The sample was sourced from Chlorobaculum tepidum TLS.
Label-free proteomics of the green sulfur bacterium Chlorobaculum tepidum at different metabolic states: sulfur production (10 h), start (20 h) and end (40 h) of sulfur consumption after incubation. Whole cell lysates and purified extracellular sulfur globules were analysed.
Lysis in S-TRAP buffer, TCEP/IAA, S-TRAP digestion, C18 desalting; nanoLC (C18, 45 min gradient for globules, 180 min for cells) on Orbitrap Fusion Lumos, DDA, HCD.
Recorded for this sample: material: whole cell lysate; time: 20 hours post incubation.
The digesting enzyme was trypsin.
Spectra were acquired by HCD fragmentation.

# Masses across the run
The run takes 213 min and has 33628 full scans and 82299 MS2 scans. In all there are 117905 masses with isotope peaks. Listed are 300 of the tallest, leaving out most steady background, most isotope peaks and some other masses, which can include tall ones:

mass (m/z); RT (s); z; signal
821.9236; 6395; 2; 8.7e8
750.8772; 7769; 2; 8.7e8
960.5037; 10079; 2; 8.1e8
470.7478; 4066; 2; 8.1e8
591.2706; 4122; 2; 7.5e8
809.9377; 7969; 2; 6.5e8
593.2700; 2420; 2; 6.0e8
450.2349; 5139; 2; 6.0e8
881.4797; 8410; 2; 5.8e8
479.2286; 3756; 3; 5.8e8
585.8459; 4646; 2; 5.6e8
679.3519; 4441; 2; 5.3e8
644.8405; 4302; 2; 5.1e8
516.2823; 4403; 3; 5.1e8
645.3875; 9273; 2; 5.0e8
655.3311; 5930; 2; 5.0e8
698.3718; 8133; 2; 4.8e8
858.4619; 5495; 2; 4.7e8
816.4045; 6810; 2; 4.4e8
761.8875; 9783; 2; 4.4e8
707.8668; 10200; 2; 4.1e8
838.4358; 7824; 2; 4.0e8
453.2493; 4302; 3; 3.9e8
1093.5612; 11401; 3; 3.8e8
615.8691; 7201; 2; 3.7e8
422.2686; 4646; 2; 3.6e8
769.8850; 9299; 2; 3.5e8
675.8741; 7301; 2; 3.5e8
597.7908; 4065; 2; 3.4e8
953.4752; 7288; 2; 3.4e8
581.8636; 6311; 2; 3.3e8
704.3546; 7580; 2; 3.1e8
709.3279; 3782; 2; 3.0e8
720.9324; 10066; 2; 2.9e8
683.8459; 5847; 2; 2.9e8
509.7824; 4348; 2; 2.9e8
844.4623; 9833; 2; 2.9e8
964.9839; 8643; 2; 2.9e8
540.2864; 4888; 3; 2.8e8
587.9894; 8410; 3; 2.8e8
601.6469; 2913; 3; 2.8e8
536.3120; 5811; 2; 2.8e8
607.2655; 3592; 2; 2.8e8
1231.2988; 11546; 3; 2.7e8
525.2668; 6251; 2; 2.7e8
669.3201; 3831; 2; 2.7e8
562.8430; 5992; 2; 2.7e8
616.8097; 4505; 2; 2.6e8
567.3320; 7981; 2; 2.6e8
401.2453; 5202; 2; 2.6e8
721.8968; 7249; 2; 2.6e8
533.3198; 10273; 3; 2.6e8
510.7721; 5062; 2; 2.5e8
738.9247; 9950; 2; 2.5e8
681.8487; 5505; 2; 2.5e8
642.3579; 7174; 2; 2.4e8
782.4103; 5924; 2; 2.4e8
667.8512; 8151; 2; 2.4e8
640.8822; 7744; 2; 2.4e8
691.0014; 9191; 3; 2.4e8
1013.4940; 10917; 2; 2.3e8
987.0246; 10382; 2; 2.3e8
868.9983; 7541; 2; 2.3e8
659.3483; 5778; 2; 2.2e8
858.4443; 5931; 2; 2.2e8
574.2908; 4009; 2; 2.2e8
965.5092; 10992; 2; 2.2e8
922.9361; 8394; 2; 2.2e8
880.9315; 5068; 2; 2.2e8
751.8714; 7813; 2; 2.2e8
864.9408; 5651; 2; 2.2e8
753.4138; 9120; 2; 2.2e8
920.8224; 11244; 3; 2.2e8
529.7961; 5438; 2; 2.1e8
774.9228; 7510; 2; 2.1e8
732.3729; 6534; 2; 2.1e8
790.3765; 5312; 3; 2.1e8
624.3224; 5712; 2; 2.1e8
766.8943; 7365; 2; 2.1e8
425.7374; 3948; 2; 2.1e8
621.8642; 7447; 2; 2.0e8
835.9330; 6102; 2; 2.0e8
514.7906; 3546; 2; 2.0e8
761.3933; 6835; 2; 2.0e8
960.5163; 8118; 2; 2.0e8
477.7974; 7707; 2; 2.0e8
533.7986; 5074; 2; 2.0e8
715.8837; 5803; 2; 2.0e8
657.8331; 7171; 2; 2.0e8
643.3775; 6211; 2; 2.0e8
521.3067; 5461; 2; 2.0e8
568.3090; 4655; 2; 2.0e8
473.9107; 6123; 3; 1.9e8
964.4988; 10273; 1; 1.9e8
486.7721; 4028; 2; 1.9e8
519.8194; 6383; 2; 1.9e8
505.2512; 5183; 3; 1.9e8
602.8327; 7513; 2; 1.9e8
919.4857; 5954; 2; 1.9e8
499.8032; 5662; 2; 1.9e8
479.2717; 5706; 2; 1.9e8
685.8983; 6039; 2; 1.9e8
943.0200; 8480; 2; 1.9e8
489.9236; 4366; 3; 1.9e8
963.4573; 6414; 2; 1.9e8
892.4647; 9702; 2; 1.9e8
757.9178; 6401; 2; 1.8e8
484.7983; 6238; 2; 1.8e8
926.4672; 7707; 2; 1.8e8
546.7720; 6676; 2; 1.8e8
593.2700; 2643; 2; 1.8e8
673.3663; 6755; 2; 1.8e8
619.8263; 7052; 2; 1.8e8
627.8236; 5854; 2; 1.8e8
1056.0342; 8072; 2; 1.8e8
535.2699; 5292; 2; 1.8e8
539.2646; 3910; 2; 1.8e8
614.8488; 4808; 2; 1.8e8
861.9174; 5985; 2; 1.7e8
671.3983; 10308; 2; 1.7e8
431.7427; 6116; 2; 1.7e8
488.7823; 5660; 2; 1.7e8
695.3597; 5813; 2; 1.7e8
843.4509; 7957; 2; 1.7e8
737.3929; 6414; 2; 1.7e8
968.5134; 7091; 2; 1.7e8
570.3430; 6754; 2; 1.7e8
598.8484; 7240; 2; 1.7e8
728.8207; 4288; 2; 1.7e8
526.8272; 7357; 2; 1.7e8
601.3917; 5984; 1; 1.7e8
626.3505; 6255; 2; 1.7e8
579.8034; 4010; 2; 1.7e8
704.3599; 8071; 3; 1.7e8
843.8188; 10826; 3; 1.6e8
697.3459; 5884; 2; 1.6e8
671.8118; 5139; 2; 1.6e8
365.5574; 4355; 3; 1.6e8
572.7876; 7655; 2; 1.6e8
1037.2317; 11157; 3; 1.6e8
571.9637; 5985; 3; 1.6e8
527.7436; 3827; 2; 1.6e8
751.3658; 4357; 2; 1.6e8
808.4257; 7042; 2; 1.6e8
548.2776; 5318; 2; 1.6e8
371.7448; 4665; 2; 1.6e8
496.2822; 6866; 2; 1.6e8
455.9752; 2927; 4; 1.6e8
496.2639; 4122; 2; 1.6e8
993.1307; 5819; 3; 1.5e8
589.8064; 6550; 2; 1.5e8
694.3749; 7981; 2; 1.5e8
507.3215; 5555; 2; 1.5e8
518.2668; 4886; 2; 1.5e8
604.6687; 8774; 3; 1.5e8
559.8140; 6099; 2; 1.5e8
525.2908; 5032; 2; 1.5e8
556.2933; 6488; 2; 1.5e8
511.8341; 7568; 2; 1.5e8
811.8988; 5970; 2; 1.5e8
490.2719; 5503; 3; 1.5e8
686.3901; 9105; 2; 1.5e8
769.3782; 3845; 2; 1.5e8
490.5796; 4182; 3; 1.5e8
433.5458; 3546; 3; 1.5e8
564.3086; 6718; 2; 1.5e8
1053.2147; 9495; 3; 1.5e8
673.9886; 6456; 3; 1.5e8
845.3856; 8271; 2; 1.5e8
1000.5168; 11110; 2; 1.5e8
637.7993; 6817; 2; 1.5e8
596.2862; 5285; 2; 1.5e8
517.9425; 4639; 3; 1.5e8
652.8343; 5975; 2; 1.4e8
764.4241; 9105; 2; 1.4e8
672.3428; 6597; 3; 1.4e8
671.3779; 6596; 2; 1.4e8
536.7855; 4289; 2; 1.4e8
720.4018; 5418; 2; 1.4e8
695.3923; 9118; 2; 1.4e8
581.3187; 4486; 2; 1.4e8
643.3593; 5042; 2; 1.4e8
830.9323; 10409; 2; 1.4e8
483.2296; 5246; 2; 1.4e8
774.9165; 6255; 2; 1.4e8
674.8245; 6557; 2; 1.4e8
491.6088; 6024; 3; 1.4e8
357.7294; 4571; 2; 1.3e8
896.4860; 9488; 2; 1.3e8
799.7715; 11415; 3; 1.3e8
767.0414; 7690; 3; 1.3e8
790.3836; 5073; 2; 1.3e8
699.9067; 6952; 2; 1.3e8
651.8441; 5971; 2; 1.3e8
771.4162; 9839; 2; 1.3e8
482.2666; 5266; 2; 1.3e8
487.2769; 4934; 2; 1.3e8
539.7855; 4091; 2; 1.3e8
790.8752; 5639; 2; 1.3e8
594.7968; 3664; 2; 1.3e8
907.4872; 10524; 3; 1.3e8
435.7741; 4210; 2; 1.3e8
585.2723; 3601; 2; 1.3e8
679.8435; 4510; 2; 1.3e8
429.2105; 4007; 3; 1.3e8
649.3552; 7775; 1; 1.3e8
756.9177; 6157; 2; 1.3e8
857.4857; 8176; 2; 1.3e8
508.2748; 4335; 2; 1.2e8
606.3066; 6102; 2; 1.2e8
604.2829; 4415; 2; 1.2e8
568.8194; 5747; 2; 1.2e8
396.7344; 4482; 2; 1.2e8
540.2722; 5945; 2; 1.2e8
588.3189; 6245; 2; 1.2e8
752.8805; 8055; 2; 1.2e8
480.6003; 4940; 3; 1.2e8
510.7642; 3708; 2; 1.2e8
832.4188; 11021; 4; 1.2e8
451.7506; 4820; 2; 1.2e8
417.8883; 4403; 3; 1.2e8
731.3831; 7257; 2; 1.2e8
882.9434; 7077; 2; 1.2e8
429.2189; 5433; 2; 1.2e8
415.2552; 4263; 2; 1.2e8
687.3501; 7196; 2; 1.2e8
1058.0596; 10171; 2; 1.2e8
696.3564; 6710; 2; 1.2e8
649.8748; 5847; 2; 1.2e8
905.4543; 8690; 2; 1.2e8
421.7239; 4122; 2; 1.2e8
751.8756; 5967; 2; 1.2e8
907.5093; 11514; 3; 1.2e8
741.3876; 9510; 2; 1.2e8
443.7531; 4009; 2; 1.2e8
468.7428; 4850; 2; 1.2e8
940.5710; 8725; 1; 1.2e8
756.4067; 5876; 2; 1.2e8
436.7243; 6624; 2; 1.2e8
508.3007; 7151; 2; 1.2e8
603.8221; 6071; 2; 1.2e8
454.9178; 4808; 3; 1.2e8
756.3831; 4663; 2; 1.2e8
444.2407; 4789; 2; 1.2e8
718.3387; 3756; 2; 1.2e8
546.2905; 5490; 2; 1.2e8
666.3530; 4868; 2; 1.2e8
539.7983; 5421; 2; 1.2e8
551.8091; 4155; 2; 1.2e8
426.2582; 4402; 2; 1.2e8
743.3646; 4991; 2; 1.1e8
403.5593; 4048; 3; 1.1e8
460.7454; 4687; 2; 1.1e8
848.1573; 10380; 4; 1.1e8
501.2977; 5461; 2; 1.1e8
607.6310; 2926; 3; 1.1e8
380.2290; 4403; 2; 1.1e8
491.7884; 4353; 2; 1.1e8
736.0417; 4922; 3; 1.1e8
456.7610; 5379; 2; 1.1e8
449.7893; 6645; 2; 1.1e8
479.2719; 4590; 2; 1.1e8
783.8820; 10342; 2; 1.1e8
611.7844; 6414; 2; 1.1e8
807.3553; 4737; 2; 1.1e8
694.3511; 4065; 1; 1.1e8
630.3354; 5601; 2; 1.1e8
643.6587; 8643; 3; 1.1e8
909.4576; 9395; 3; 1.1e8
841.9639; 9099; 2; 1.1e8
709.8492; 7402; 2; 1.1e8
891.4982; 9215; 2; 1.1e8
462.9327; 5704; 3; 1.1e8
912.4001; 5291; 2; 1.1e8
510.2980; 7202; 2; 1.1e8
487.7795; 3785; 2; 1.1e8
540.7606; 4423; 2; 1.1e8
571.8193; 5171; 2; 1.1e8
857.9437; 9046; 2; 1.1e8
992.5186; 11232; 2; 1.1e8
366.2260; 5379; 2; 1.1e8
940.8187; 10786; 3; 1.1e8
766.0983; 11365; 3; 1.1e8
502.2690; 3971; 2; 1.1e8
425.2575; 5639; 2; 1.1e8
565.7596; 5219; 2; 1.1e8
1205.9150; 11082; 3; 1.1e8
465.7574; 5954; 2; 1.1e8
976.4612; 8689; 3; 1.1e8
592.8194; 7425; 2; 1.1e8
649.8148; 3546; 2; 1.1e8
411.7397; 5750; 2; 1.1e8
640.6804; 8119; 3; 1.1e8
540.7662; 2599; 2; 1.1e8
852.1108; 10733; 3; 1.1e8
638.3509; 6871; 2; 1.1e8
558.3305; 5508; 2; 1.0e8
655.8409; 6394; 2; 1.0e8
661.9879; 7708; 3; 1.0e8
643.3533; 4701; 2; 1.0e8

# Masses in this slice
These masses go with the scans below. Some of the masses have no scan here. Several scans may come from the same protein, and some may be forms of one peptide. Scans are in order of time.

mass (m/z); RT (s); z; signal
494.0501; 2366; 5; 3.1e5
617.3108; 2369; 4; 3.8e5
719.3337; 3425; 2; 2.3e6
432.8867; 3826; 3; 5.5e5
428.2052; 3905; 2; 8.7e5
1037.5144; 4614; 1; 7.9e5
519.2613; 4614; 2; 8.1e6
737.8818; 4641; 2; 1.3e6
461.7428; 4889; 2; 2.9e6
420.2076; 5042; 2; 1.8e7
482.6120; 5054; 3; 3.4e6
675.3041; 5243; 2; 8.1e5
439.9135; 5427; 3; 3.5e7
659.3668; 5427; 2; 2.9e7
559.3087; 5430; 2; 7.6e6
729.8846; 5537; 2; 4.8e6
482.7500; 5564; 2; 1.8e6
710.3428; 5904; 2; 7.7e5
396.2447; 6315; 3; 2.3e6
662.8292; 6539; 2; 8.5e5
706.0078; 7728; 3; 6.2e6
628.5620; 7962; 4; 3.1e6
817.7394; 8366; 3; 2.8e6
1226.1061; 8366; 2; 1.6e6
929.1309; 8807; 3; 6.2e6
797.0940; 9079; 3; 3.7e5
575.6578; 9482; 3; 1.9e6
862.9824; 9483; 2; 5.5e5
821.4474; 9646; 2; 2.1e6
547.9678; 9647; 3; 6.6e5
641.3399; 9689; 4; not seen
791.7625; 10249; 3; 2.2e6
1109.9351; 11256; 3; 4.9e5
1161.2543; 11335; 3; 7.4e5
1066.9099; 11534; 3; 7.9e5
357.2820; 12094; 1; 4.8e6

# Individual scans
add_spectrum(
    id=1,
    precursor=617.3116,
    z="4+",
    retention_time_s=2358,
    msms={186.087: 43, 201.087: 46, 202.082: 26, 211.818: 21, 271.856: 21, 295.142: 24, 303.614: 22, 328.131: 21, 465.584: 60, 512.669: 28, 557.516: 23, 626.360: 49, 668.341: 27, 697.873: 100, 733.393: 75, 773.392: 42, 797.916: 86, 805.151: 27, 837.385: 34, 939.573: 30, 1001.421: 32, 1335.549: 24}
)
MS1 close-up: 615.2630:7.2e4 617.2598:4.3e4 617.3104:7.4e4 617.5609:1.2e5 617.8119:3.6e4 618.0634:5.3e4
Ion assignments:
626.36 → y(5)
939.57 → y(8) +KGK
697.87 → y(12)++
465.58 → y(12)+++
733.39 → y(13)++ +A
797.92 → y(14)++ +E
201.09 → b(2) +AE
202.08 → internal SN
Rank 1: AETQQSNIEAPDNEKGKPKPER
Estimated probability: 0.90

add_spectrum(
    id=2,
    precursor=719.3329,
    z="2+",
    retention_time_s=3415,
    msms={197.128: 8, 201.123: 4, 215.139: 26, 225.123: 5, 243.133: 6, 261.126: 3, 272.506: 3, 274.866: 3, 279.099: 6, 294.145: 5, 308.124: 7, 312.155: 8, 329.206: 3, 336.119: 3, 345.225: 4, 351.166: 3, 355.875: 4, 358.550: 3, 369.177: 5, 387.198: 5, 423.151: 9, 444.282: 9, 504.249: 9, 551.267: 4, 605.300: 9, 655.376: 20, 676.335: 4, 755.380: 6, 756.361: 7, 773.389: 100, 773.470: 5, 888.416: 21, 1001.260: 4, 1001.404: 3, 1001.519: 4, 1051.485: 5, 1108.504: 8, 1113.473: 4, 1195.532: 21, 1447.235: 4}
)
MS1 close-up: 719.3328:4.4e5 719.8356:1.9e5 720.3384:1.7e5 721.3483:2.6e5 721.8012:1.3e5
Ion assignments:
504.25 → y(4)
605.30 → y(5) +T
676.34 → y(6) +A
773.39 → y(7) +P
387.20 → y(7)++
888.42 → y(8) +D
1051.49 → y(9) +Y
1108.50 → y(10) +G
1195.53 → y(11) +S
243.13 → b(2) +EI
755.38 → y(7)-H2O
756.36 → y(7)-NH3
225.12 → b(2)-H2O
312.16 → b(3)-H2O
369.18 → b(4)-H2O
215.14 → a(2)
201.12 → internal IS
279.10 → internal YD
308.12 → internal SGY
336.12 → internal GYD
423.15 → internal SGYD
Rank 1: EISGYDPATTNNR
Estimated probability: 0.99

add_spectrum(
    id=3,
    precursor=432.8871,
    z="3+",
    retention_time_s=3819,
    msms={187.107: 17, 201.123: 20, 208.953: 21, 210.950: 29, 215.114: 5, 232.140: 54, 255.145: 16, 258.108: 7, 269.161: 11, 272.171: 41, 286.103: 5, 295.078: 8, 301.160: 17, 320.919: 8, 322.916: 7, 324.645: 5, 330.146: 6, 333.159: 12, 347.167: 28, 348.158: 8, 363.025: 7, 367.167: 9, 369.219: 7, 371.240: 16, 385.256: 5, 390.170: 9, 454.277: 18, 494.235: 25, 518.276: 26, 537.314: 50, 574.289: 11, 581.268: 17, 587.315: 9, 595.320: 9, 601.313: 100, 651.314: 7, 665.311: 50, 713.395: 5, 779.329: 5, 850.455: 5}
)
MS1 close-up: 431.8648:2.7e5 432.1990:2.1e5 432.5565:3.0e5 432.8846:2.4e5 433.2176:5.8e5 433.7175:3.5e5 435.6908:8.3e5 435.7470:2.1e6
Ion assignments: -
Rank 1: unidentified

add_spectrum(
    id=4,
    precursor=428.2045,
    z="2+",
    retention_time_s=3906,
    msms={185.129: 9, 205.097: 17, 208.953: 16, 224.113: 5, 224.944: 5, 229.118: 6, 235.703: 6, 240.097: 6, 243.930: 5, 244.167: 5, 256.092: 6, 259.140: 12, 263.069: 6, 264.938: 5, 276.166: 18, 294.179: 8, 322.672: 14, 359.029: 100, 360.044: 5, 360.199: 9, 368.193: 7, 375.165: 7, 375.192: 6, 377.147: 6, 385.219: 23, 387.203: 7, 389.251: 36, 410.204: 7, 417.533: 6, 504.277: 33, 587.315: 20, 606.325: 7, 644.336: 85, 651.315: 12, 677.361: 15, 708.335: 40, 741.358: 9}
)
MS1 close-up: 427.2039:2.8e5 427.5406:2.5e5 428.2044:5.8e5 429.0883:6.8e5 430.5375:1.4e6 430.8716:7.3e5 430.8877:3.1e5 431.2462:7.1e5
Ion assignments:
276.17 → y(2) +TR
389.25 → y(3) +I
504.28 → y(4) +D
651.32 → y(5) +M[Oxidation]
708.34 → y(6) +G
205.10 → b(2) +FG
259.14 → y(2)-NH3
587.32 → y(5)-CH4SO
644.34 → y(6)-CH4SO
Rank 1: FGM[Oxidation]DITR
Estimated probability: 0.99

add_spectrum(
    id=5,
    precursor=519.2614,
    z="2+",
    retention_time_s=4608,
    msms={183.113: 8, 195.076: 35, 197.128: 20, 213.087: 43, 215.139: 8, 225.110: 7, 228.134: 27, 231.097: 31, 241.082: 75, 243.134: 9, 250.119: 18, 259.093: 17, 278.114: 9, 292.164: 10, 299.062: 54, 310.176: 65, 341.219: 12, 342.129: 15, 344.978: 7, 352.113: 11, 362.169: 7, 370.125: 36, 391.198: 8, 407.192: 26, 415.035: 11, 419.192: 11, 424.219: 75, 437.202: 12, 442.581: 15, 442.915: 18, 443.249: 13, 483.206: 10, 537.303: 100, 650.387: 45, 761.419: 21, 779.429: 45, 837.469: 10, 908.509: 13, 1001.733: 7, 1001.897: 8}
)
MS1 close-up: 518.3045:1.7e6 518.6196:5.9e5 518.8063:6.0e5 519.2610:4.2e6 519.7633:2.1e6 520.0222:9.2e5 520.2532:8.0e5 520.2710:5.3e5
Ion assignments:
310.18 → y(2) +YK
424.22 → y(3) +N
537.30 → y(4) +L
650.39 → y(5) +L
779.43 → y(6) +E
259.09 → b(2) +EE
292.16 → y(2)-H2O
407.19 → y(3)-NH3
761.42 → y(6)-H2O
241.08 → b(2)-H2O
370.13 → b(3)-H2O
483.21 → b(4)-H2O
231.10 → a(2)
215.14 → internal EL-CO
228.13 → internal LN
243.13 → internal EL
250.12 → internal NY-CO
278.11 → internal NY
341.22 → internal LLN
391.20 → internal LNY
Rank 1: EEELLNYK
Estimated probability: 0.99

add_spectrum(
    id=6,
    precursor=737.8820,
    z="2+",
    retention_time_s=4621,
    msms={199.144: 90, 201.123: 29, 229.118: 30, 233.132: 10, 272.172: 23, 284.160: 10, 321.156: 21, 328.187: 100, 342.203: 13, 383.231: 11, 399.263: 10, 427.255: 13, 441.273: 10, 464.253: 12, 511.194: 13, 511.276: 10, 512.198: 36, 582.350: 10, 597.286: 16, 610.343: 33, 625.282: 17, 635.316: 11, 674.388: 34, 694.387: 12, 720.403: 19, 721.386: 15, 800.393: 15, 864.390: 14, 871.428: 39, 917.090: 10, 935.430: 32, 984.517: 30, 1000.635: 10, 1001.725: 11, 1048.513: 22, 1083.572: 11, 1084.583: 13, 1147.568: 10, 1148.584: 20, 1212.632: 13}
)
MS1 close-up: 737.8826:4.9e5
Ion assignments:
635.32 → y(5)
864.39 → y(7) +ND
935.43 → y(8) +A
1048.51 → y(9) +L
1147.57 → y(10) +V
199.14 → b(2) +VV
328.19 → b(3) +E
427.26 → b(4) +V
800.39 → y(7)-CH4SO
871.43 → y(8)-CH4SO
984.52 → y(9)-CH4SO
399.26 → a(4)
342.20 → internal EVL
441.27 → internal VEVL
Rank 1: VVEVLANDNQM[Oxidation]VK
Estimated probability: 0.99

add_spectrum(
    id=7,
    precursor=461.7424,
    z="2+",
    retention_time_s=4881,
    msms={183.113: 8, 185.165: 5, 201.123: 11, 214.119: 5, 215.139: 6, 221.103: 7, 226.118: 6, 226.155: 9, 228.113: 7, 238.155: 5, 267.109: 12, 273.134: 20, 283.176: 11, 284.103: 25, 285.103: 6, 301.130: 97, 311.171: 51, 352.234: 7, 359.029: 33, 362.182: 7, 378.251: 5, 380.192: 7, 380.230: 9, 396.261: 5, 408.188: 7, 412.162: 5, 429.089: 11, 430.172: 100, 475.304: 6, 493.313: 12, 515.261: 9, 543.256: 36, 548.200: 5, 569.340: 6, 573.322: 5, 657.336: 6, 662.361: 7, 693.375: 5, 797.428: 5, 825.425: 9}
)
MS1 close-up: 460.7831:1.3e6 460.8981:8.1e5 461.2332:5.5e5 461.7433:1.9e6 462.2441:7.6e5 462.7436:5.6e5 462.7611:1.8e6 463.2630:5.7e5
Ion assignments: -
Rank 1: MELM[Oxidation]AAIK
Estimated probability: 0.25
Alternative assignments: M[Oxidation]ELMAAIK (0.20); anything else (0.55)

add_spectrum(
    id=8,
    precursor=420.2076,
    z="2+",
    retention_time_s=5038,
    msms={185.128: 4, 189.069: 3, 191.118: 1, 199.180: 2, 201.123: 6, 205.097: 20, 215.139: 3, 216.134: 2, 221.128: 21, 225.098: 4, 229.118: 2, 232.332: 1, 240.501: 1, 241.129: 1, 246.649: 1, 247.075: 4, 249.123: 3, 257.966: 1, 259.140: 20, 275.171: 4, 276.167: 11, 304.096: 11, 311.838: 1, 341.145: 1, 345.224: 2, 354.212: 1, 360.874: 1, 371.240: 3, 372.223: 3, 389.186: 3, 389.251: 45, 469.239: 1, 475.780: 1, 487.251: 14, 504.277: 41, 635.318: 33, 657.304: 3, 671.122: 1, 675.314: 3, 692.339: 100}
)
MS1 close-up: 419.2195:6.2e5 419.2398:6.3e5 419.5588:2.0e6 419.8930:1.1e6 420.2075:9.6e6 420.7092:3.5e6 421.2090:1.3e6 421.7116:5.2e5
Relative to scan 4, the neutral mass is about 15.99 Da lighter. Recurring here: scan 4's b(2), y(2), y(3) and y(4). Moved by the same mass: that scan's y(5) to 635.32, y(6) to 692.34.
Ion assignments:
276.17 → y(2) +TR
389.25 → y(3) +I
504.28 → y(4) +D
635.32 → y(5) +M
692.34 → y(6) +G
205.10 → b(2) +FG
259.14 → y(2)-NH3
371.24 → y(3)-H2O
372.22 → y(3)-NH3
487.25 → y(4)-NH3
675.31 → y(6)-NH3
189.07 → internal GM
201.12 → internal DI-CO
215.14 → internal IT
229.12 → internal DI
247.08 → internal MD
304.10 → internal GMD
Rank 1: FGMDITR
Estimated probability: 0.99

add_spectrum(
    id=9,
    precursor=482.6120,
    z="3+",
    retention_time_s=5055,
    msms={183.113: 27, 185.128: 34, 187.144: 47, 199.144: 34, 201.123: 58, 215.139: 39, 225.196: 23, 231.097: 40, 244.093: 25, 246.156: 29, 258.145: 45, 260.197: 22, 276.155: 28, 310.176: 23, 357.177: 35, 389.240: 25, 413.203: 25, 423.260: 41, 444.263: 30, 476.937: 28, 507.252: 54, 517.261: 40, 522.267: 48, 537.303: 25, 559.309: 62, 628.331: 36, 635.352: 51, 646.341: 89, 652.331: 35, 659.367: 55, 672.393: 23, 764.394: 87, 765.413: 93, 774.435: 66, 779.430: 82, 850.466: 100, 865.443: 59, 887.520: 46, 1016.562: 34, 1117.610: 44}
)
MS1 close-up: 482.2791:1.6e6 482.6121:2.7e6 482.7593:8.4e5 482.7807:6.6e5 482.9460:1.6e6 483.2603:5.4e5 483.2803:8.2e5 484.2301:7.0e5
Ion assignments:
276.16 → y(2) +EK
389.24 → y(3) +L
646.34 → y(5) +EQ
774.44 → y(6) +K
887.52 → y(7) +L
444.26 → y(7)++
1016.56 → y(8) +E
1117.61 → y(9) +T
659.37 → y(11)++ +SL
559.31 → b(5)
672.39 → b(6) +L
258.15 → y(2)-H2O
628.33 → y(5)-H2O
476.94 → precursor-NH3+++
Rank 1: KSLTELKEQLEK
Estimated probability: 0.99

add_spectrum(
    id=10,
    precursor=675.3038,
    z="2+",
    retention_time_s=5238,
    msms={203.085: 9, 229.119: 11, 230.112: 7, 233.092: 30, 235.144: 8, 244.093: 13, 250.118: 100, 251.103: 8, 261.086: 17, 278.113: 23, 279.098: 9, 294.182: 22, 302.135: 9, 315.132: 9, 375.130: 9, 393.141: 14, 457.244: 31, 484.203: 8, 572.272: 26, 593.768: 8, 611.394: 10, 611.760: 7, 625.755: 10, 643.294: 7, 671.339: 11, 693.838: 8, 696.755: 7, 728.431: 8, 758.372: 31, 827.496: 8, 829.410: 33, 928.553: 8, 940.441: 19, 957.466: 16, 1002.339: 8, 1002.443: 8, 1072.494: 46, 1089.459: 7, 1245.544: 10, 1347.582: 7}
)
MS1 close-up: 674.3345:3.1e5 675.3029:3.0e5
Ion assignments:
294.18 → y(2) +FK
457.24 → y(3) +Y
572.27 → y(4) +D
671.34 → y(5) +V
758.37 → y(6) +S
829.41 → y(7) +A
957.47 → y(8) +Q
1072.49 → y(9) +D
278.11 → b(2) +NY
393.14 → b(3) +D
940.44 → y(8)-NH3
261.09 → b(2)-NH3
375.13 → b(3)-H2O
250.12 → a(2)
244.09 → internal DQ
251.10 → internal YD-CO
279.10 → internal YD
302.14 → internal SVD
315.13 → internal DQA
Rank 1: NYDQASVDYFK
Estimated probability: 0.99

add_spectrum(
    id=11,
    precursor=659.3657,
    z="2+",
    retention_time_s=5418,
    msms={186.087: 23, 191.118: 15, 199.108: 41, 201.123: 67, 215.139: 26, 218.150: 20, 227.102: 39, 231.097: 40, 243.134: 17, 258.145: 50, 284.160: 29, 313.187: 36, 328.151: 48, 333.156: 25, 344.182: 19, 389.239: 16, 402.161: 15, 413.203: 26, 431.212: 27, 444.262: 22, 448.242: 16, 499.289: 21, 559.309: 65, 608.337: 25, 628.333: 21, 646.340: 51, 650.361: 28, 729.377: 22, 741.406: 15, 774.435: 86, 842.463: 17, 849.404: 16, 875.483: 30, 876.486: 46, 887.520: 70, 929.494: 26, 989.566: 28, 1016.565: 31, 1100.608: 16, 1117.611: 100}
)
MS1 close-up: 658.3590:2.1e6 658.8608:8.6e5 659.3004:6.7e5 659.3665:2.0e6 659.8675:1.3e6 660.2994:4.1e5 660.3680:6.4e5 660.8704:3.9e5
Compared with scan 9, the neutral mass is about 128.10 Da lighter. The peaks in common include that scan's y(3), y(5), y(6), y(7), y(7)++, y(8) and y(9). Shifted by that mass: that scan's b(5) to 431.21 (b(4) here).
Ion assignments:
389.24 → y(3) +LEK
646.34 → y(5) +EQ
774.44 → y(6) +K
887.52 → y(7) +L
444.26 → y(7)++
1016.57 → y(8) +E
1117.61 → y(9) +T
559.31 → y(9)++
201.12 → b(2) +SL
431.21 → b(4) +TE
929.49 → b(8)
258.15 → y(2)-H2O
499.29 → y(4)-H2O
628.33 → y(5)-H2O
284.16 → b(3)-H2O
413.20 → b(4)-H2O
650.36 → precursor-H2O++
215.14 → internal LT
231.10 → internal TE
243.13 → internal EL
344.18 → internal LTE
Rank 1: SLTELKEQLEK
Estimated probability: 0.99

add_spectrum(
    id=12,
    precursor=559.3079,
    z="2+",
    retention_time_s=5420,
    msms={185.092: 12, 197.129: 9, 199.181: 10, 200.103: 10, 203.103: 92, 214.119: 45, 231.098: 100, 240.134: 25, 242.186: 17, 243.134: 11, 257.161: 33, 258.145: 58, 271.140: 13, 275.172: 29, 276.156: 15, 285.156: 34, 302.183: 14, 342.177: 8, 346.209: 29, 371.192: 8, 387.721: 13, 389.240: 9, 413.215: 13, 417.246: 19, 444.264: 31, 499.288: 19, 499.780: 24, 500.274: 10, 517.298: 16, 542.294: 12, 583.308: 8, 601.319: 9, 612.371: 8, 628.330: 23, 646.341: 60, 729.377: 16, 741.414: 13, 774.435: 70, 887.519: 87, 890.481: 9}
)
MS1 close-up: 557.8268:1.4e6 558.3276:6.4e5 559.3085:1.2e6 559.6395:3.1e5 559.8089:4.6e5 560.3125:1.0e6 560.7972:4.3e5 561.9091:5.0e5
Compared with scan 11, this peptide measures about 200.12 Da lighter. Recurring here: scan 11's y(3), y(5), y(6), y(7) and y(7)++. Moved by the same mass: scan 11's b(4) to 231.10 (b(2) here), b(8) to 729.38 (b(6) here).
Ion assignments:
276.16 → y(2) +EK
389.24 → y(3) +L
517.30 → y(4) +Q
646.34 → y(5) +E
774.44 → y(6) +K
387.72 → y(6)++
887.52 → y(7) +L
444.26 → y(7)++
231.10 → b(2) +TE
601.32 → b(5) +LKE
729.38 → b(6) +Q
258.15 → y(2)-H2O
499.29 → y(4)-H2O
500.27 → y(4)-NH3
628.33 → y(5)-H2O
499.78 → y(8)-H2O++
583.31 → b(5)-H2O
203.10 → a(2)
242.19 → internal LK
243.13 → internal EL
371.19 → internal EQL
Rank 1: TELKEQLEK
Estimated probability: 0.99

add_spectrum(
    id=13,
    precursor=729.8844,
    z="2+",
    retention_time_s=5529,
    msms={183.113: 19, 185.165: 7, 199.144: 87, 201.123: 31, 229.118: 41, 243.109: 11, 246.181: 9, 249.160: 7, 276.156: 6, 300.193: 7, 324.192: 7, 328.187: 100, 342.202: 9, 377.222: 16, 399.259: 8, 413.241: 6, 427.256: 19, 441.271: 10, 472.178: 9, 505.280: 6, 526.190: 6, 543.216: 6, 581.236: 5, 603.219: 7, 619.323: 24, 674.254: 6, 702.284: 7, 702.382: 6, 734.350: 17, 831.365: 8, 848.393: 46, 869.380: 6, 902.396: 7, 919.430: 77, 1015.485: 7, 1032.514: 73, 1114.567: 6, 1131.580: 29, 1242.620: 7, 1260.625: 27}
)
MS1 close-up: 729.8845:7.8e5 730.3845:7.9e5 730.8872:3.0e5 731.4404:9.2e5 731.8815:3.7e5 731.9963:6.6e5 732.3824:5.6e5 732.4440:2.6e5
Relative to scan 6, the neutral mass is about 16.00 Da lighter. Shared peaks include scan 6's b(2), b(3) and b(4). Shifted by that mass: that scan's y(5) to 619.32, y(7) to 848.39, y(8) to 919.43, y(9) to 1032.51, y(10) to 1131.58.
Ion assignments:
246.18 → y(2) +VK
377.22 → y(3) +M
505.28 → y(4) +Q
619.32 → y(5) +N
734.35 → y(6) +D
848.39 → y(7) +N
919.43 → y(8) +A
1032.51 → y(9) +L
1131.58 → y(10) +V
1260.63 → y(11) +E
199.14 → b(2) +VV
328.19 → b(3) +E
427.26 → b(4) +V
831.37 → y(7)-NH3
902.40 → y(8)-NH3
1015.49 → y(9)-NH3
1242.62 → y(11)-H2O
300.19 → a(3)
399.26 → a(4)
201.12 → internal VE-CO
229.12 → internal VE
243.11 → internal NQ
324.19 → internal EVL-H2O
342.20 → internal EVL
413.24 → internal EVLA
441.27 → internal VEVL
472.18 → internal NDNQ
Rank 1: VVEVLANDNQMVK
Estimated probability: 0.99

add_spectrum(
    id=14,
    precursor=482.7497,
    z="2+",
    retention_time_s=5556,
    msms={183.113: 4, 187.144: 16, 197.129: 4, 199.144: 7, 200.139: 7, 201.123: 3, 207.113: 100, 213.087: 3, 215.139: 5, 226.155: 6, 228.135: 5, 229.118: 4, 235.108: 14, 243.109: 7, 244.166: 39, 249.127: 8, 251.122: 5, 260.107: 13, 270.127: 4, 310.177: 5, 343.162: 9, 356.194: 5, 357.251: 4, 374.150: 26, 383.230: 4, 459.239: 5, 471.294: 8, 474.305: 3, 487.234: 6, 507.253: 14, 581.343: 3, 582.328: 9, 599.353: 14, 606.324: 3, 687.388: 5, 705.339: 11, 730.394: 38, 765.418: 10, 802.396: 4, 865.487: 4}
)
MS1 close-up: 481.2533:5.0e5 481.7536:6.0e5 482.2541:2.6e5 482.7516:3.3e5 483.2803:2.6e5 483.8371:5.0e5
Ion assignments:
244.17 → y(2) +PK
357.25 → y(3) +L
471.29 → y(4) +N
599.35 → y(5) +Q
730.39 → y(6) +M
235.11 → b(2) +SF
226.16 → y(2)-H2O
582.33 → y(5)-NH3
207.11 → a(2)
200.14 → internal NL-CO
228.14 → internal NL
243.11 → internal QN
260.11 → internal MQ
356.19 → internal QNL
374.15 → internal MQN
487.23 → internal MQNL
Rank 1: SFMQNLPK
Estimated probability: 0.99

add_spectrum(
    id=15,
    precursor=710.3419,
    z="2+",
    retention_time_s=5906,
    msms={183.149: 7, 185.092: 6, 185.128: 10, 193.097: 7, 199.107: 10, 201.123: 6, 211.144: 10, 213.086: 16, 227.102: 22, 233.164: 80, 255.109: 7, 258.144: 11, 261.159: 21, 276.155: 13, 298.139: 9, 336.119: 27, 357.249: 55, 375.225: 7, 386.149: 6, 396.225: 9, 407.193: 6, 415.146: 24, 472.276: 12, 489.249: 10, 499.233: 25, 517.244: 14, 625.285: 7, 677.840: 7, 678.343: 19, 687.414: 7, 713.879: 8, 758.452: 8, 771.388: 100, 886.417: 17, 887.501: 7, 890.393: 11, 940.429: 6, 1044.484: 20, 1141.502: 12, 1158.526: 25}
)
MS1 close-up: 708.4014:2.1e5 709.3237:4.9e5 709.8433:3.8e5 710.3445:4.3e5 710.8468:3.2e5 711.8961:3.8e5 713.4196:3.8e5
Ion assignments: -
Rank 1: not identified
A peptide near this m/z would explain some peaks: FLNGTDPSDDPLK/2 at m/z 709.84, with b(2) 261.16, y(3) 357.25, y(4) 472.28, y(7) 771.39, y(8) 886.42, y(10) 1044.48, y(11) 1158.53

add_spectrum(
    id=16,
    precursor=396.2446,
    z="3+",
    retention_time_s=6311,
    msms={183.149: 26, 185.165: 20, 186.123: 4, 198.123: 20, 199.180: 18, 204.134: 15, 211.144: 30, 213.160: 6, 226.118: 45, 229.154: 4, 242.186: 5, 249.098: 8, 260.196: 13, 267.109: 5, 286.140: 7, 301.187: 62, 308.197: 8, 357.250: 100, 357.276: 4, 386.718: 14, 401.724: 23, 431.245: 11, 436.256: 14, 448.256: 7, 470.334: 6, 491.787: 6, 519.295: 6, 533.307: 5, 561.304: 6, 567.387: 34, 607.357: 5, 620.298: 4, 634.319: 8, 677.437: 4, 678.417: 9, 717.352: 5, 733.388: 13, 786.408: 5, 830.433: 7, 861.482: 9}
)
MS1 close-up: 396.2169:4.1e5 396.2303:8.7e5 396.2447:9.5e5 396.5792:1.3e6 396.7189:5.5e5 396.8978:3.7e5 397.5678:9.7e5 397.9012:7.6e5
Ion assignments:
204.13 → y(2) +GK
301.19 → y(3) +P
448.26 → y(4) +F
519.30 → y(5) +A
634.32 → y(6) +D
733.39 → y(7) +V
861.48 → y(8) +K
431.25 → y(8)++
213.16 → b(2) +VI
186.12 → y(2)-H2O
185.17 → a(2)
286.14 → internal VDA
Rank 1: VIIKVDAFPGK
Estimated probability: 0.99

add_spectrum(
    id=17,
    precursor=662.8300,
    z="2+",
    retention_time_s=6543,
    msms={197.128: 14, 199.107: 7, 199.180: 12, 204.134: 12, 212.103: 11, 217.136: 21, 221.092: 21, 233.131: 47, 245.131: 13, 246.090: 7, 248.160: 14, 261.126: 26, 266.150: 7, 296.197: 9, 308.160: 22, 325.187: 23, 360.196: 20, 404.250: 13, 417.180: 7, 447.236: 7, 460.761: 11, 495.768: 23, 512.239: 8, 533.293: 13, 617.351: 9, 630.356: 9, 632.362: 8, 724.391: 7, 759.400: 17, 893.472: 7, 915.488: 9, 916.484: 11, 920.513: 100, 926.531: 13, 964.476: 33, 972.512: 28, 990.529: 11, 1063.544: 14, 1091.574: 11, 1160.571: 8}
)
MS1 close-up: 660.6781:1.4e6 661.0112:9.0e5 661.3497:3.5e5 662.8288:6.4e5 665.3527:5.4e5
Ion assignments: -
Rank 1: none found
A peptide near this m/z would explain some peaks: M[Oxidation]LVSNMVEGVTK/2 at m/z 662.34, with y(2) 248.16, b(2) 261.13, b(3) 360.20, y(4) 404.25, y(5) 533.29, y(6) 632.36, y(9) 964.48, y(10) 1063.54

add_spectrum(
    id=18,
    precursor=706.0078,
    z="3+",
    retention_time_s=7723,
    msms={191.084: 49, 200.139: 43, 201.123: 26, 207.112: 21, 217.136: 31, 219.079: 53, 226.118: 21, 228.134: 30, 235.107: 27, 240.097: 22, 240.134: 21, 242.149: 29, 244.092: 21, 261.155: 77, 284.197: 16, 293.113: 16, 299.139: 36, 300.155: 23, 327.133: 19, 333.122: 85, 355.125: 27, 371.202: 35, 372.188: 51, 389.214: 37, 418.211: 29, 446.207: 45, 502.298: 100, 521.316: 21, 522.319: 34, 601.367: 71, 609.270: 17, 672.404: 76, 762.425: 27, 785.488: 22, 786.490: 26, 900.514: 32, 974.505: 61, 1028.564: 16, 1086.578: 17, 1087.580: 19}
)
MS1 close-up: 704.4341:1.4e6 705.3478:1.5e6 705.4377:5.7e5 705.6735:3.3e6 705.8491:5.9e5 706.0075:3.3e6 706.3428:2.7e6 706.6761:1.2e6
Ion assignments: -
Rank 1: not identified

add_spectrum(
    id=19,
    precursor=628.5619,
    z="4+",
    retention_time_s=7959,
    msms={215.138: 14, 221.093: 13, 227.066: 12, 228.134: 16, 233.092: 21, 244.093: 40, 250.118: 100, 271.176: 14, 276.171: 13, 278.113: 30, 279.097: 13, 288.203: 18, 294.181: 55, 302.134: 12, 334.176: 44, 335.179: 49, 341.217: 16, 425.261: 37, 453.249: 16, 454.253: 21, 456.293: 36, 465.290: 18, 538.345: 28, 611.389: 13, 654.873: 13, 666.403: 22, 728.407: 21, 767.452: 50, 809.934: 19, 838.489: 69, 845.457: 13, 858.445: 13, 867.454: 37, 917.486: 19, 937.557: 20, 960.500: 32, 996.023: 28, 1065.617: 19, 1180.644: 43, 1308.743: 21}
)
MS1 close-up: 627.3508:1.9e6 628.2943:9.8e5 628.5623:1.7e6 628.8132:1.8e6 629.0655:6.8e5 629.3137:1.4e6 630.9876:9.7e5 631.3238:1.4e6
Ion assignments:
288.20 → y(2) +IR
425.26 → y(3) +H
538.35 → y(4) +I
666.40 → y(5) +Q
767.45 → y(6) +T
838.49 → y(7) +A
937.56 → y(8) +V
1065.62 → y(9) +Q
1180.64 → y(10) +D
1308.74 → y(11) +K
654.87 → y(11)++
728.41 → y(12)++ +F
809.93 → y(13)++ +Y
867.45 → y(14)++ +D
960.50 → y(16)++ +SV
996.02 → y(17)++ +A
278.11 → b(2) +NY
271.18 → y(2)-NH3
858.45 → y(14)-H2O++
250.12 → a(2)
228.13 → internal QV
244.09 → internal DQ
276.17 → internal FK
279.10 → internal YD
302.13 → internal SVD
Rank 1: NYDQASVDYFKDQVATQIHIR
Estimated probability: 0.99

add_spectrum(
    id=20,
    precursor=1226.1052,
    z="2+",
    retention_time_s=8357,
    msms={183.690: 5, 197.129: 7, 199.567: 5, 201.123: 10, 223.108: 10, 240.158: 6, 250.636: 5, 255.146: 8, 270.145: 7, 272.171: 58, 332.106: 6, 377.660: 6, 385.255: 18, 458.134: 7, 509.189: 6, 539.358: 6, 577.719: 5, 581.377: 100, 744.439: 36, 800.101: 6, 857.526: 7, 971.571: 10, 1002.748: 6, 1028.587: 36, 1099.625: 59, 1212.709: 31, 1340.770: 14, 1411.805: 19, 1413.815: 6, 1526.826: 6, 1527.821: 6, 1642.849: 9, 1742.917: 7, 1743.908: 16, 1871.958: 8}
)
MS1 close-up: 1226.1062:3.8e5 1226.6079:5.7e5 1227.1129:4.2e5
Ion assignments:
272.17 → y(2) +PR
385.26 → y(3) +I
581.38 → y(5) +PV
744.44 → y(6) +Y
857.53 → y(7) +I
971.57 → y(8) +N
1028.59 → y(9) +G
1099.63 → y(10) +A
1212.71 → y(11) +I
1340.77 → y(12) +Q
1411.81 → y(13) +A
1526.83 → y(14) +D
1742.92 → y(16) +TD
1871.96 → y(17) +E
201.12 → b(2) +SL
255.15 → y(2)-NH3
270.15 → b(3)-H2O
197.13 → internal PV
332.11 → internal TDD
509.19 → internal SYEE
1527.82 → y(14) isotope
Rank 1: SLSYEETDDAQIAGNIYPVIPR
Estimated probability: 0.99

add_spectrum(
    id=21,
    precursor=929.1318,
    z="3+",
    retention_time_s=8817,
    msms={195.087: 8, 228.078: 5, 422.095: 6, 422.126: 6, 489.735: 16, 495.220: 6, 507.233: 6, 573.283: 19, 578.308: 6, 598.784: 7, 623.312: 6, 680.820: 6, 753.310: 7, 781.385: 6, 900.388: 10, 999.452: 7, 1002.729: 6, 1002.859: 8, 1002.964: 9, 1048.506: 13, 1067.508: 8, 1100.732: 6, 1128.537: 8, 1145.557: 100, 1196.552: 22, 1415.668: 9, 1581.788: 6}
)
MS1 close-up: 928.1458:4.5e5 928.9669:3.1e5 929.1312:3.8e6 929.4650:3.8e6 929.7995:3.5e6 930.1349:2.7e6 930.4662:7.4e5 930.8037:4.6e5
Ion assignments:
1048.51 → y(10)
1145.56 → y(11) +P
573.28 → y(11)++
195.09 → b(2) +GH
623.31 → b(6)
781.39 → b(8) +SA
1067.51 → b(12)
1196.55 → b(13) +E
598.78 → b(13)++
1128.54 → y(11)-NH3
489.74 → b(11)-H2O++
495.22 → internal PPDNA
Rank 1: GHIDSISAGTGAEFALLPPDNASGNFVK
Estimated probability: 0.90

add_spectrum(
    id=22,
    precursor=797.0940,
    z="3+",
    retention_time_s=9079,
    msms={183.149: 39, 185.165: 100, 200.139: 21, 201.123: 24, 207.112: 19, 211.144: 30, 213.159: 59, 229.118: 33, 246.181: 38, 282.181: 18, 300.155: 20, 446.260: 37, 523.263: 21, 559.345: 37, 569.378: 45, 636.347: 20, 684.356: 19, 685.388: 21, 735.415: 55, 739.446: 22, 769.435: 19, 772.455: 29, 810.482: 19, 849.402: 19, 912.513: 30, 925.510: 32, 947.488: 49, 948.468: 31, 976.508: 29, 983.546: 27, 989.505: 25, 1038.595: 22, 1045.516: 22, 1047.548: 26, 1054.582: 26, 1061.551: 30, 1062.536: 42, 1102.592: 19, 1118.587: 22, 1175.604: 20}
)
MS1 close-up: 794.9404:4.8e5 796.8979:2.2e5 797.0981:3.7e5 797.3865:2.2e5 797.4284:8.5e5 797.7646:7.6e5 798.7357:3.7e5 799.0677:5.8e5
Ion assignments:
246.18 → y(2) +VK
446.26 → y(4) +AE
559.35 → y(5) +I
772.46 → y(7) +NV
976.51 → y(9) +GM[Oxidation]
1047.55 → y(10) +A
1118.59 → y(11) +A
213.16 → b(2) +IV
948.47 → b(8)
1061.55 → b(9) +L
636.35 → b(11)++ +PL
912.51 → y(9)-CH4SO
983.55 → y(10)-CH4SO
1054.58 → y(11)-CH4SO
185.17 → a(2)
282.18 → internal PLA
300.16 → internal AEV
Rank 1: IVFDEKTDLPLAAGM[Oxidation]NVIAEVK
Estimated probability: 0.90

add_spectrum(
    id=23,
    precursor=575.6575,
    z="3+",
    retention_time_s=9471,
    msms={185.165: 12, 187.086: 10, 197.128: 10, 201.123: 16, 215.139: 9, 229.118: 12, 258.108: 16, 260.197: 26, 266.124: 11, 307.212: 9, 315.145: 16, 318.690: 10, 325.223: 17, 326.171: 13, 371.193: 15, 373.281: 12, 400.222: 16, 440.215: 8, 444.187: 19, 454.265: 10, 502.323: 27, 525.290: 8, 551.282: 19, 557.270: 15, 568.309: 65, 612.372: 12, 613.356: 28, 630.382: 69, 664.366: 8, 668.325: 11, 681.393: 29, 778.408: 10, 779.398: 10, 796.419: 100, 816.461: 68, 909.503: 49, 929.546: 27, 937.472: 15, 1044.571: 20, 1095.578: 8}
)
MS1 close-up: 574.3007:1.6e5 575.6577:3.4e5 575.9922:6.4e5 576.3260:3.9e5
Ion assignments:
260.20 → y(2) +LK
373.28 → y(3) +I
502.32 → y(4) +E
630.38 → y(5) +Q
816.46 → y(6) +W
929.55 → y(7) +L
1044.57 → y(8) +D
325.22 → b(3) +KPV
454.27 → b(4) +E
568.31 → b(5) +N
681.39 → b(6) +I
796.42 → b(7) +D
909.50 → b(8) +L
1095.58 → b(9) +W
612.37 → y(5)-H2O
613.36 → y(5)-NH3
400.22 → y(6)-NH3++
307.21 → b(3)-H2O
551.28 → b(5)-NH3
664.37 → b(6)-NH3
778.41 → b(7)-H2O
779.40 → b(7)-NH3
668.33 → b(11)-NH3++
197.13 → internal PV
201.12 → internal VE-CO
229.12 → internal VE
258.11 → internal QE
315.15 → internal WQ
326.17 → internal PVE
371.19 → internal QEI
440.22 → internal PVEN
444.19 → internal WQE
557.27 → internal LWQE
Rank 1: KPVENIDLWQEILK
Estimated probability: 0.99

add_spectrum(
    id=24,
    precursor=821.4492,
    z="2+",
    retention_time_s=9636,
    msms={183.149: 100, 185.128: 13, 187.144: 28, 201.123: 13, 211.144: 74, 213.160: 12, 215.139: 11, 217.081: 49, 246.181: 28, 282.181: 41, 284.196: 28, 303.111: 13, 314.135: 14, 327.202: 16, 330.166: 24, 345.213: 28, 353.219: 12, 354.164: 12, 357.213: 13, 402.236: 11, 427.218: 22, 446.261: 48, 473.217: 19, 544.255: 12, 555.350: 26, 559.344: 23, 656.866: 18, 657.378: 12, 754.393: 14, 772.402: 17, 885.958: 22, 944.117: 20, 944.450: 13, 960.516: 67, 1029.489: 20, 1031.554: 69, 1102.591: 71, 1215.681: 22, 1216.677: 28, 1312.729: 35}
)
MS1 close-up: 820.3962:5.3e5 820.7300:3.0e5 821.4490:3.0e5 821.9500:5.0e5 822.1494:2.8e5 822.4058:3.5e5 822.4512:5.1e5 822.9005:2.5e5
Relative to scan 22, the neutral mass is about 747.38 Da lighter. The peaks in common include scan 22's y(2), y(4) and y(5).
Ion assignments:
246.18 → y(2) +VK
446.26 → y(4) +AE
559.34 → y(5) +I
960.52 → y(9)
1031.55 → y(10) +A
1102.59 → y(11) +A
1215.68 → y(12) +L
1312.73 → y(13) +P
656.87 → y(13)++
217.08 → b(2) +TD
330.17 → b(3) +L
427.22 → b(4) +P
357.21 → y(3)-H2O
183.15 → internal LP-CO
185.13 → internal LA
211.14 → internal LP
213.16 → internal VI
282.18 → internal PLA
284.20 → internal VIA
303.11 → internal GMN
327.20 → internal NVI
353.22 → internal PLAA
1216.68 → y(12) isotope
Rank 1: TDLPLAAGMNVIAEVK
Estimated probability: 0.99

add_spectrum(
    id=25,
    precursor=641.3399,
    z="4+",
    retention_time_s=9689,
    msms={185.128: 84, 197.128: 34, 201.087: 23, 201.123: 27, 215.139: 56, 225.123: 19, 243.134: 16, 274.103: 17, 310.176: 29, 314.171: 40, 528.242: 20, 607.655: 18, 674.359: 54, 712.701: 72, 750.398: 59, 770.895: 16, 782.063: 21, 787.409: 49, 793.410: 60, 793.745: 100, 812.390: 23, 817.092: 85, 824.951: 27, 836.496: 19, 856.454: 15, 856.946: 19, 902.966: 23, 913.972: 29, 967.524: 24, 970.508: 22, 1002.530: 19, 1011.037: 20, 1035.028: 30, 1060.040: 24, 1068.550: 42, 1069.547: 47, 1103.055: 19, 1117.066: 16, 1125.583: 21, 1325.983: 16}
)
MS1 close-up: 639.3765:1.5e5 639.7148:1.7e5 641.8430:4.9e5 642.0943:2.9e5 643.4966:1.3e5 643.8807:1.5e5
Ion assignments:
310.18 → y(2) +YK
824.95 → y(13)++
607.66 → y(15)+++ +GD
967.52 → y(16)++ +L
1011.04 → y(17)++ +S
674.36 → y(17)+++
1068.55 → y(18)++ +D
712.70 → y(18)+++
750.40 → y(19)+++ +I
793.41 → y(20)+++ +E
817.09 → y(21)+++ +A
185.13 → b(2) +LA
314.17 → b(3) +E
1002.53 → y(17)-NH3++
1060.04 → y(18)-NH3++
201.09 → internal AE
201.12 → internal SL
215.14 → internal EI-CO
225.12 → internal EI-H2O
243.13 → internal EI
793.75 → y(20)+++ isotope
Rank 1: LAEIDSLGDLVSRREEELLNYK
Estimated probability: 0.90

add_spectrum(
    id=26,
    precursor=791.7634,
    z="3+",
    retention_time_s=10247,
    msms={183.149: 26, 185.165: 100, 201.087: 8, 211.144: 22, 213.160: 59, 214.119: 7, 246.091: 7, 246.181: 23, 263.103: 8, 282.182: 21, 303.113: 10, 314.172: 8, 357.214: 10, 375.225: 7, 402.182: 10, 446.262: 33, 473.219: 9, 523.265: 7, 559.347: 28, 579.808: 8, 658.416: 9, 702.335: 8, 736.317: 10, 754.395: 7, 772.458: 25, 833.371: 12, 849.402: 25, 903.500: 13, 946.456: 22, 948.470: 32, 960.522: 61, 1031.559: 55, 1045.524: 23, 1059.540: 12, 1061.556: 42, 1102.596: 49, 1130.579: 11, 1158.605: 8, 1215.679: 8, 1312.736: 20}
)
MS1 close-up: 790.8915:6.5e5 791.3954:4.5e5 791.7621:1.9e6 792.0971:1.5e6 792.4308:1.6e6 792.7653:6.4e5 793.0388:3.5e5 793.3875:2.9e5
Relative to scan 22, the neutral mass is about 15.99 Da lighter. The peaks in common include scan 22's b(2), b(8), b(9), y(2), y(4), y(5) and y(7). Shifted by that mass: scan 22's y(9) to 960.52, y(10) to 1031.56, y(11) to 1102.60.
Ion assignments:
246.18 → y(2) +VK
375.23 → y(3) +E
446.26 → y(4) +A
559.35 → y(5) +I
658.42 → y(6) +V
772.46 → y(7) +N
903.50 → y(8) +M
960.52 → y(9) +G
1031.56 → y(10) +A
1102.60 → y(11) +A
1215.68 → y(12) +L
1312.74 → y(13) +P
213.16 → b(2) +IV
948.47 → b(8)
1061.56 → b(9) +L
1158.61 → b(10) +P
579.81 → b(10)++
357.21 → y(3)-H2O
185.17 → a(2)
183.15 → internal LP-CO
201.09 → internal AE
211.14 → internal LP
214.12 → internal NV
246.09 → internal MN
263.10 → internal FD
282.18 → internal PLA
303.11 → internal GMN
314.17 → internal IAE
402.18 → internal GMNV
Rank 1: IVFDEKTDLPLAAGMNVIAEVK
Estimated probability: 0.99

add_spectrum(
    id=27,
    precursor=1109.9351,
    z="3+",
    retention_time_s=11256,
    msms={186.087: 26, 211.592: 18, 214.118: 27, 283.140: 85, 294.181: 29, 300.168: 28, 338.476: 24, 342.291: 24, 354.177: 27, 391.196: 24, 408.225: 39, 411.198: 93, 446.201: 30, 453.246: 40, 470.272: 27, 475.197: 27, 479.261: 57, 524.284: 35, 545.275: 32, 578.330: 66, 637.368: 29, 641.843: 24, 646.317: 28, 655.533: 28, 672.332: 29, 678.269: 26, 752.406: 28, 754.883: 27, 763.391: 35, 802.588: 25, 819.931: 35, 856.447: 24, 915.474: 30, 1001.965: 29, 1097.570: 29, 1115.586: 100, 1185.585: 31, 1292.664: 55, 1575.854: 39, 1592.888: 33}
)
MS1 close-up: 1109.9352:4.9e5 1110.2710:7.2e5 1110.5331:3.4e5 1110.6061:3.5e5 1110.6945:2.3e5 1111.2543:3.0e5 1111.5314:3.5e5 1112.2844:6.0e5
Ion assignments:
294.18 → y(2) +FK
408.23 → y(3) +N
479.26 → y(4) +A
578.33 → y(5) +V
1292.66 → y(12)
1575.85 → y(15) +AIV
470.27 → b(4)
752.41 → b(7) +PGQ
915.47 → b(8) +Y
1115.59 → b(10) +VT
763.39 → b(14)++
819.93 → b(15)++ +L
391.20 → y(3)-NH3
453.25 → b(4)-NH3
1097.57 → b(10)-H2O
754.88 → b(14)-NH3++
186.09 → internal GQ
214.12 → internal NV
283.14 → internal QPG
411.20 → internal QPGQ
446.20 → internal PGQY
524.28 → internal PGQQL
545.28 → internal PGQYV
637.37 → internal PGQQLI
646.32 → internal PGQYVT
Rank 1: KNVQPGQYVTPGQQLIAIVGSGDLWVVANFK at M+1
Estimated probability: 0.90

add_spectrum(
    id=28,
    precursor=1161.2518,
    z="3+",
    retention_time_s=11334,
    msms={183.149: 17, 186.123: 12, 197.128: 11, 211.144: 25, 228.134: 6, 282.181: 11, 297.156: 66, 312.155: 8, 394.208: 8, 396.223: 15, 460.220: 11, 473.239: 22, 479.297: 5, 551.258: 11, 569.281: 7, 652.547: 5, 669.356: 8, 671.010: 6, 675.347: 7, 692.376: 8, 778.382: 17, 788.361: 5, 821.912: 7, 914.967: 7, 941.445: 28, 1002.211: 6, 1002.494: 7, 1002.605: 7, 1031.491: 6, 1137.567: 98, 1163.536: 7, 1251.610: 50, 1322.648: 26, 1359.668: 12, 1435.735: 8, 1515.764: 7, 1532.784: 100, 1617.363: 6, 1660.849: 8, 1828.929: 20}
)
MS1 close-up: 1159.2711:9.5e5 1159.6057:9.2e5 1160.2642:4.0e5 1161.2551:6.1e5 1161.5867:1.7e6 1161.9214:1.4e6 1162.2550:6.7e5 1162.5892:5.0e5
Ion assignments: -
Rank 1: unidentified

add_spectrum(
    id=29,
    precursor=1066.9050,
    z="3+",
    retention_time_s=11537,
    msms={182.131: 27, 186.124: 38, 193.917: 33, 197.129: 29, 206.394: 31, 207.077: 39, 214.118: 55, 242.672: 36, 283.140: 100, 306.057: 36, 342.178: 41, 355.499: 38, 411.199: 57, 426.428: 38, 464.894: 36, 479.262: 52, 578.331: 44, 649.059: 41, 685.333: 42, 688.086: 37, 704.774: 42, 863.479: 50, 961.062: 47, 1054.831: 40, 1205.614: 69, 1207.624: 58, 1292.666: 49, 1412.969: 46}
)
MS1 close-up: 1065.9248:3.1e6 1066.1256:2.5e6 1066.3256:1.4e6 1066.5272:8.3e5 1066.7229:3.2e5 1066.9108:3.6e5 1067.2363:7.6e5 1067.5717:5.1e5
Ion assignments:
479.26 → y(4)
578.33 → y(5) +V
863.48 → y(7) +WV
1292.67 → y(12)
214.12 → b(2) +NV
342.18 → b(3) +Q
186.12 → a(2)
283.14 → internal QPG
411.20 → internal QPGQ
Rank 1: NVQPGQYVTPGQQLIAIVGSGDLWVVANFK
Estimated probability: 0.60
Alternative assignments: anything else (0.40)

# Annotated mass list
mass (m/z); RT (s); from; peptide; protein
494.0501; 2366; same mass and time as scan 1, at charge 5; AETQQSNIEAPDNEKGKPKPER; emrA
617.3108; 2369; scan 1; AETQQSNIEAPDNEKGKPKPER; emrA
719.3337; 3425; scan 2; EISGYDPATTNNR; rnhA
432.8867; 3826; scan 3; unknown; -
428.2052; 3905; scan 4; FGM[Oxidation]DITR; rpoA
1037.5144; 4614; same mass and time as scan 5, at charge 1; EEELLNYK; rpoA
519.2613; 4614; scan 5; EEELLNYK; rpoA
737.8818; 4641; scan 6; VVEVLANDNQM[Oxidation]VK; emrA
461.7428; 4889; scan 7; MELM[Oxidation]AAIK (only a guess); rnhA, if the peptide is right
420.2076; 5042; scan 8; FGMDITR; rpoA
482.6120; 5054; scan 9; KSLTELKEQLEK; rpoA
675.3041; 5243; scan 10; NYDQASVDYFK; Uncharacterized protein (Q8KA88)
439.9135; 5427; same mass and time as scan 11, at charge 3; SLTELKEQLEK; rpoA
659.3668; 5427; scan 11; SLTELKEQLEK; rpoA
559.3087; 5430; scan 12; TELKEQLEK; rpoA
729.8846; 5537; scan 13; VVEVLANDNQMVK; emrA
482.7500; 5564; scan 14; SFMQNLPK; Uncharacterized protein (Q8KA88)
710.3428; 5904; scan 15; unknown; -
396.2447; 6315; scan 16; VIIKVDAFPGK; emrA
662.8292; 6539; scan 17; unknown; -
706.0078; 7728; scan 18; unknown; -
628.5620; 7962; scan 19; NYDQASVDYFKDQVATQIHIR; Uncharacterized protein (Q8KA88)
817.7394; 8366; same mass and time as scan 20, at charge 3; SLSYEETDDAQIAGNIYPVIPR; emrA
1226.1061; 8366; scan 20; SLSYEETDDAQIAGNIYPVIPR; emrA
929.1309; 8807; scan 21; GHIDSISAGTGAEFALLPPDNASGNFVK; emrA
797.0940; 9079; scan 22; IVFDEKTDLPLAAGM[Oxidation]NVIAEVK; emrA
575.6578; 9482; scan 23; KPVENIDLWQEILK; rnhA
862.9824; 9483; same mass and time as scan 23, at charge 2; KPVENIDLWQEILK; rnhA
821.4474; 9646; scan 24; TDLPLAAGMNVIAEVK; emrA
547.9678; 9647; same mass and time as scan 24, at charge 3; TDLPLAAGMNVIAEVK; emrA
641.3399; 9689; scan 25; LAEIDSLGDLVSRREEELLNYK; rpoA
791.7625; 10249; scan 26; IVFDEKTDLPLAAGMNVIAEVK; emrA
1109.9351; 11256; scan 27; KNVQPGQYVTPGQQLIAIVGSGDLWVVANFK at M+1; emrA
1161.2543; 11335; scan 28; unknown; -
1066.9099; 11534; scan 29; NVQPGQYVTPGQQLIAIVGSGDLWVVANFK (uncertain); emrA, if the peptide is right
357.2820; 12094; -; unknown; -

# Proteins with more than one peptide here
- Scans 1, 6, 13, 16, 20, 21, 22, 24, 26 and 27: 8 peptides of Multidrug resistance protein A (emrA, Q8KG63). These scans cover residues 2-23, 49-70, 75-87, 214-244, 257-267, 271-298 and 307-328 of its 330 residues. Scan 29 may belong here too.
- Scans 2 and 23: 2 peptides of Ribonuclease H (rnhA, H2VFJ7). These scans cover residues 34-46 and 97-110 of its 146 residues. Scan 7 may belong here too.
- Scans 4, 5, 8, 9, 11, 12 and 25: 6 peptides of DNA-directed RNA polymerase subunit alpha (rpoA, Q8KAJ8). These scans cover residues 275-296, 301-312 and 317-323 of its 328 residues.
- Scans 10, 14 and 19: 3 peptides of Uncharacterized protein (CT2280, Q8KA88). These scans cover residues 57-77 and 97-104 of its 109 residues.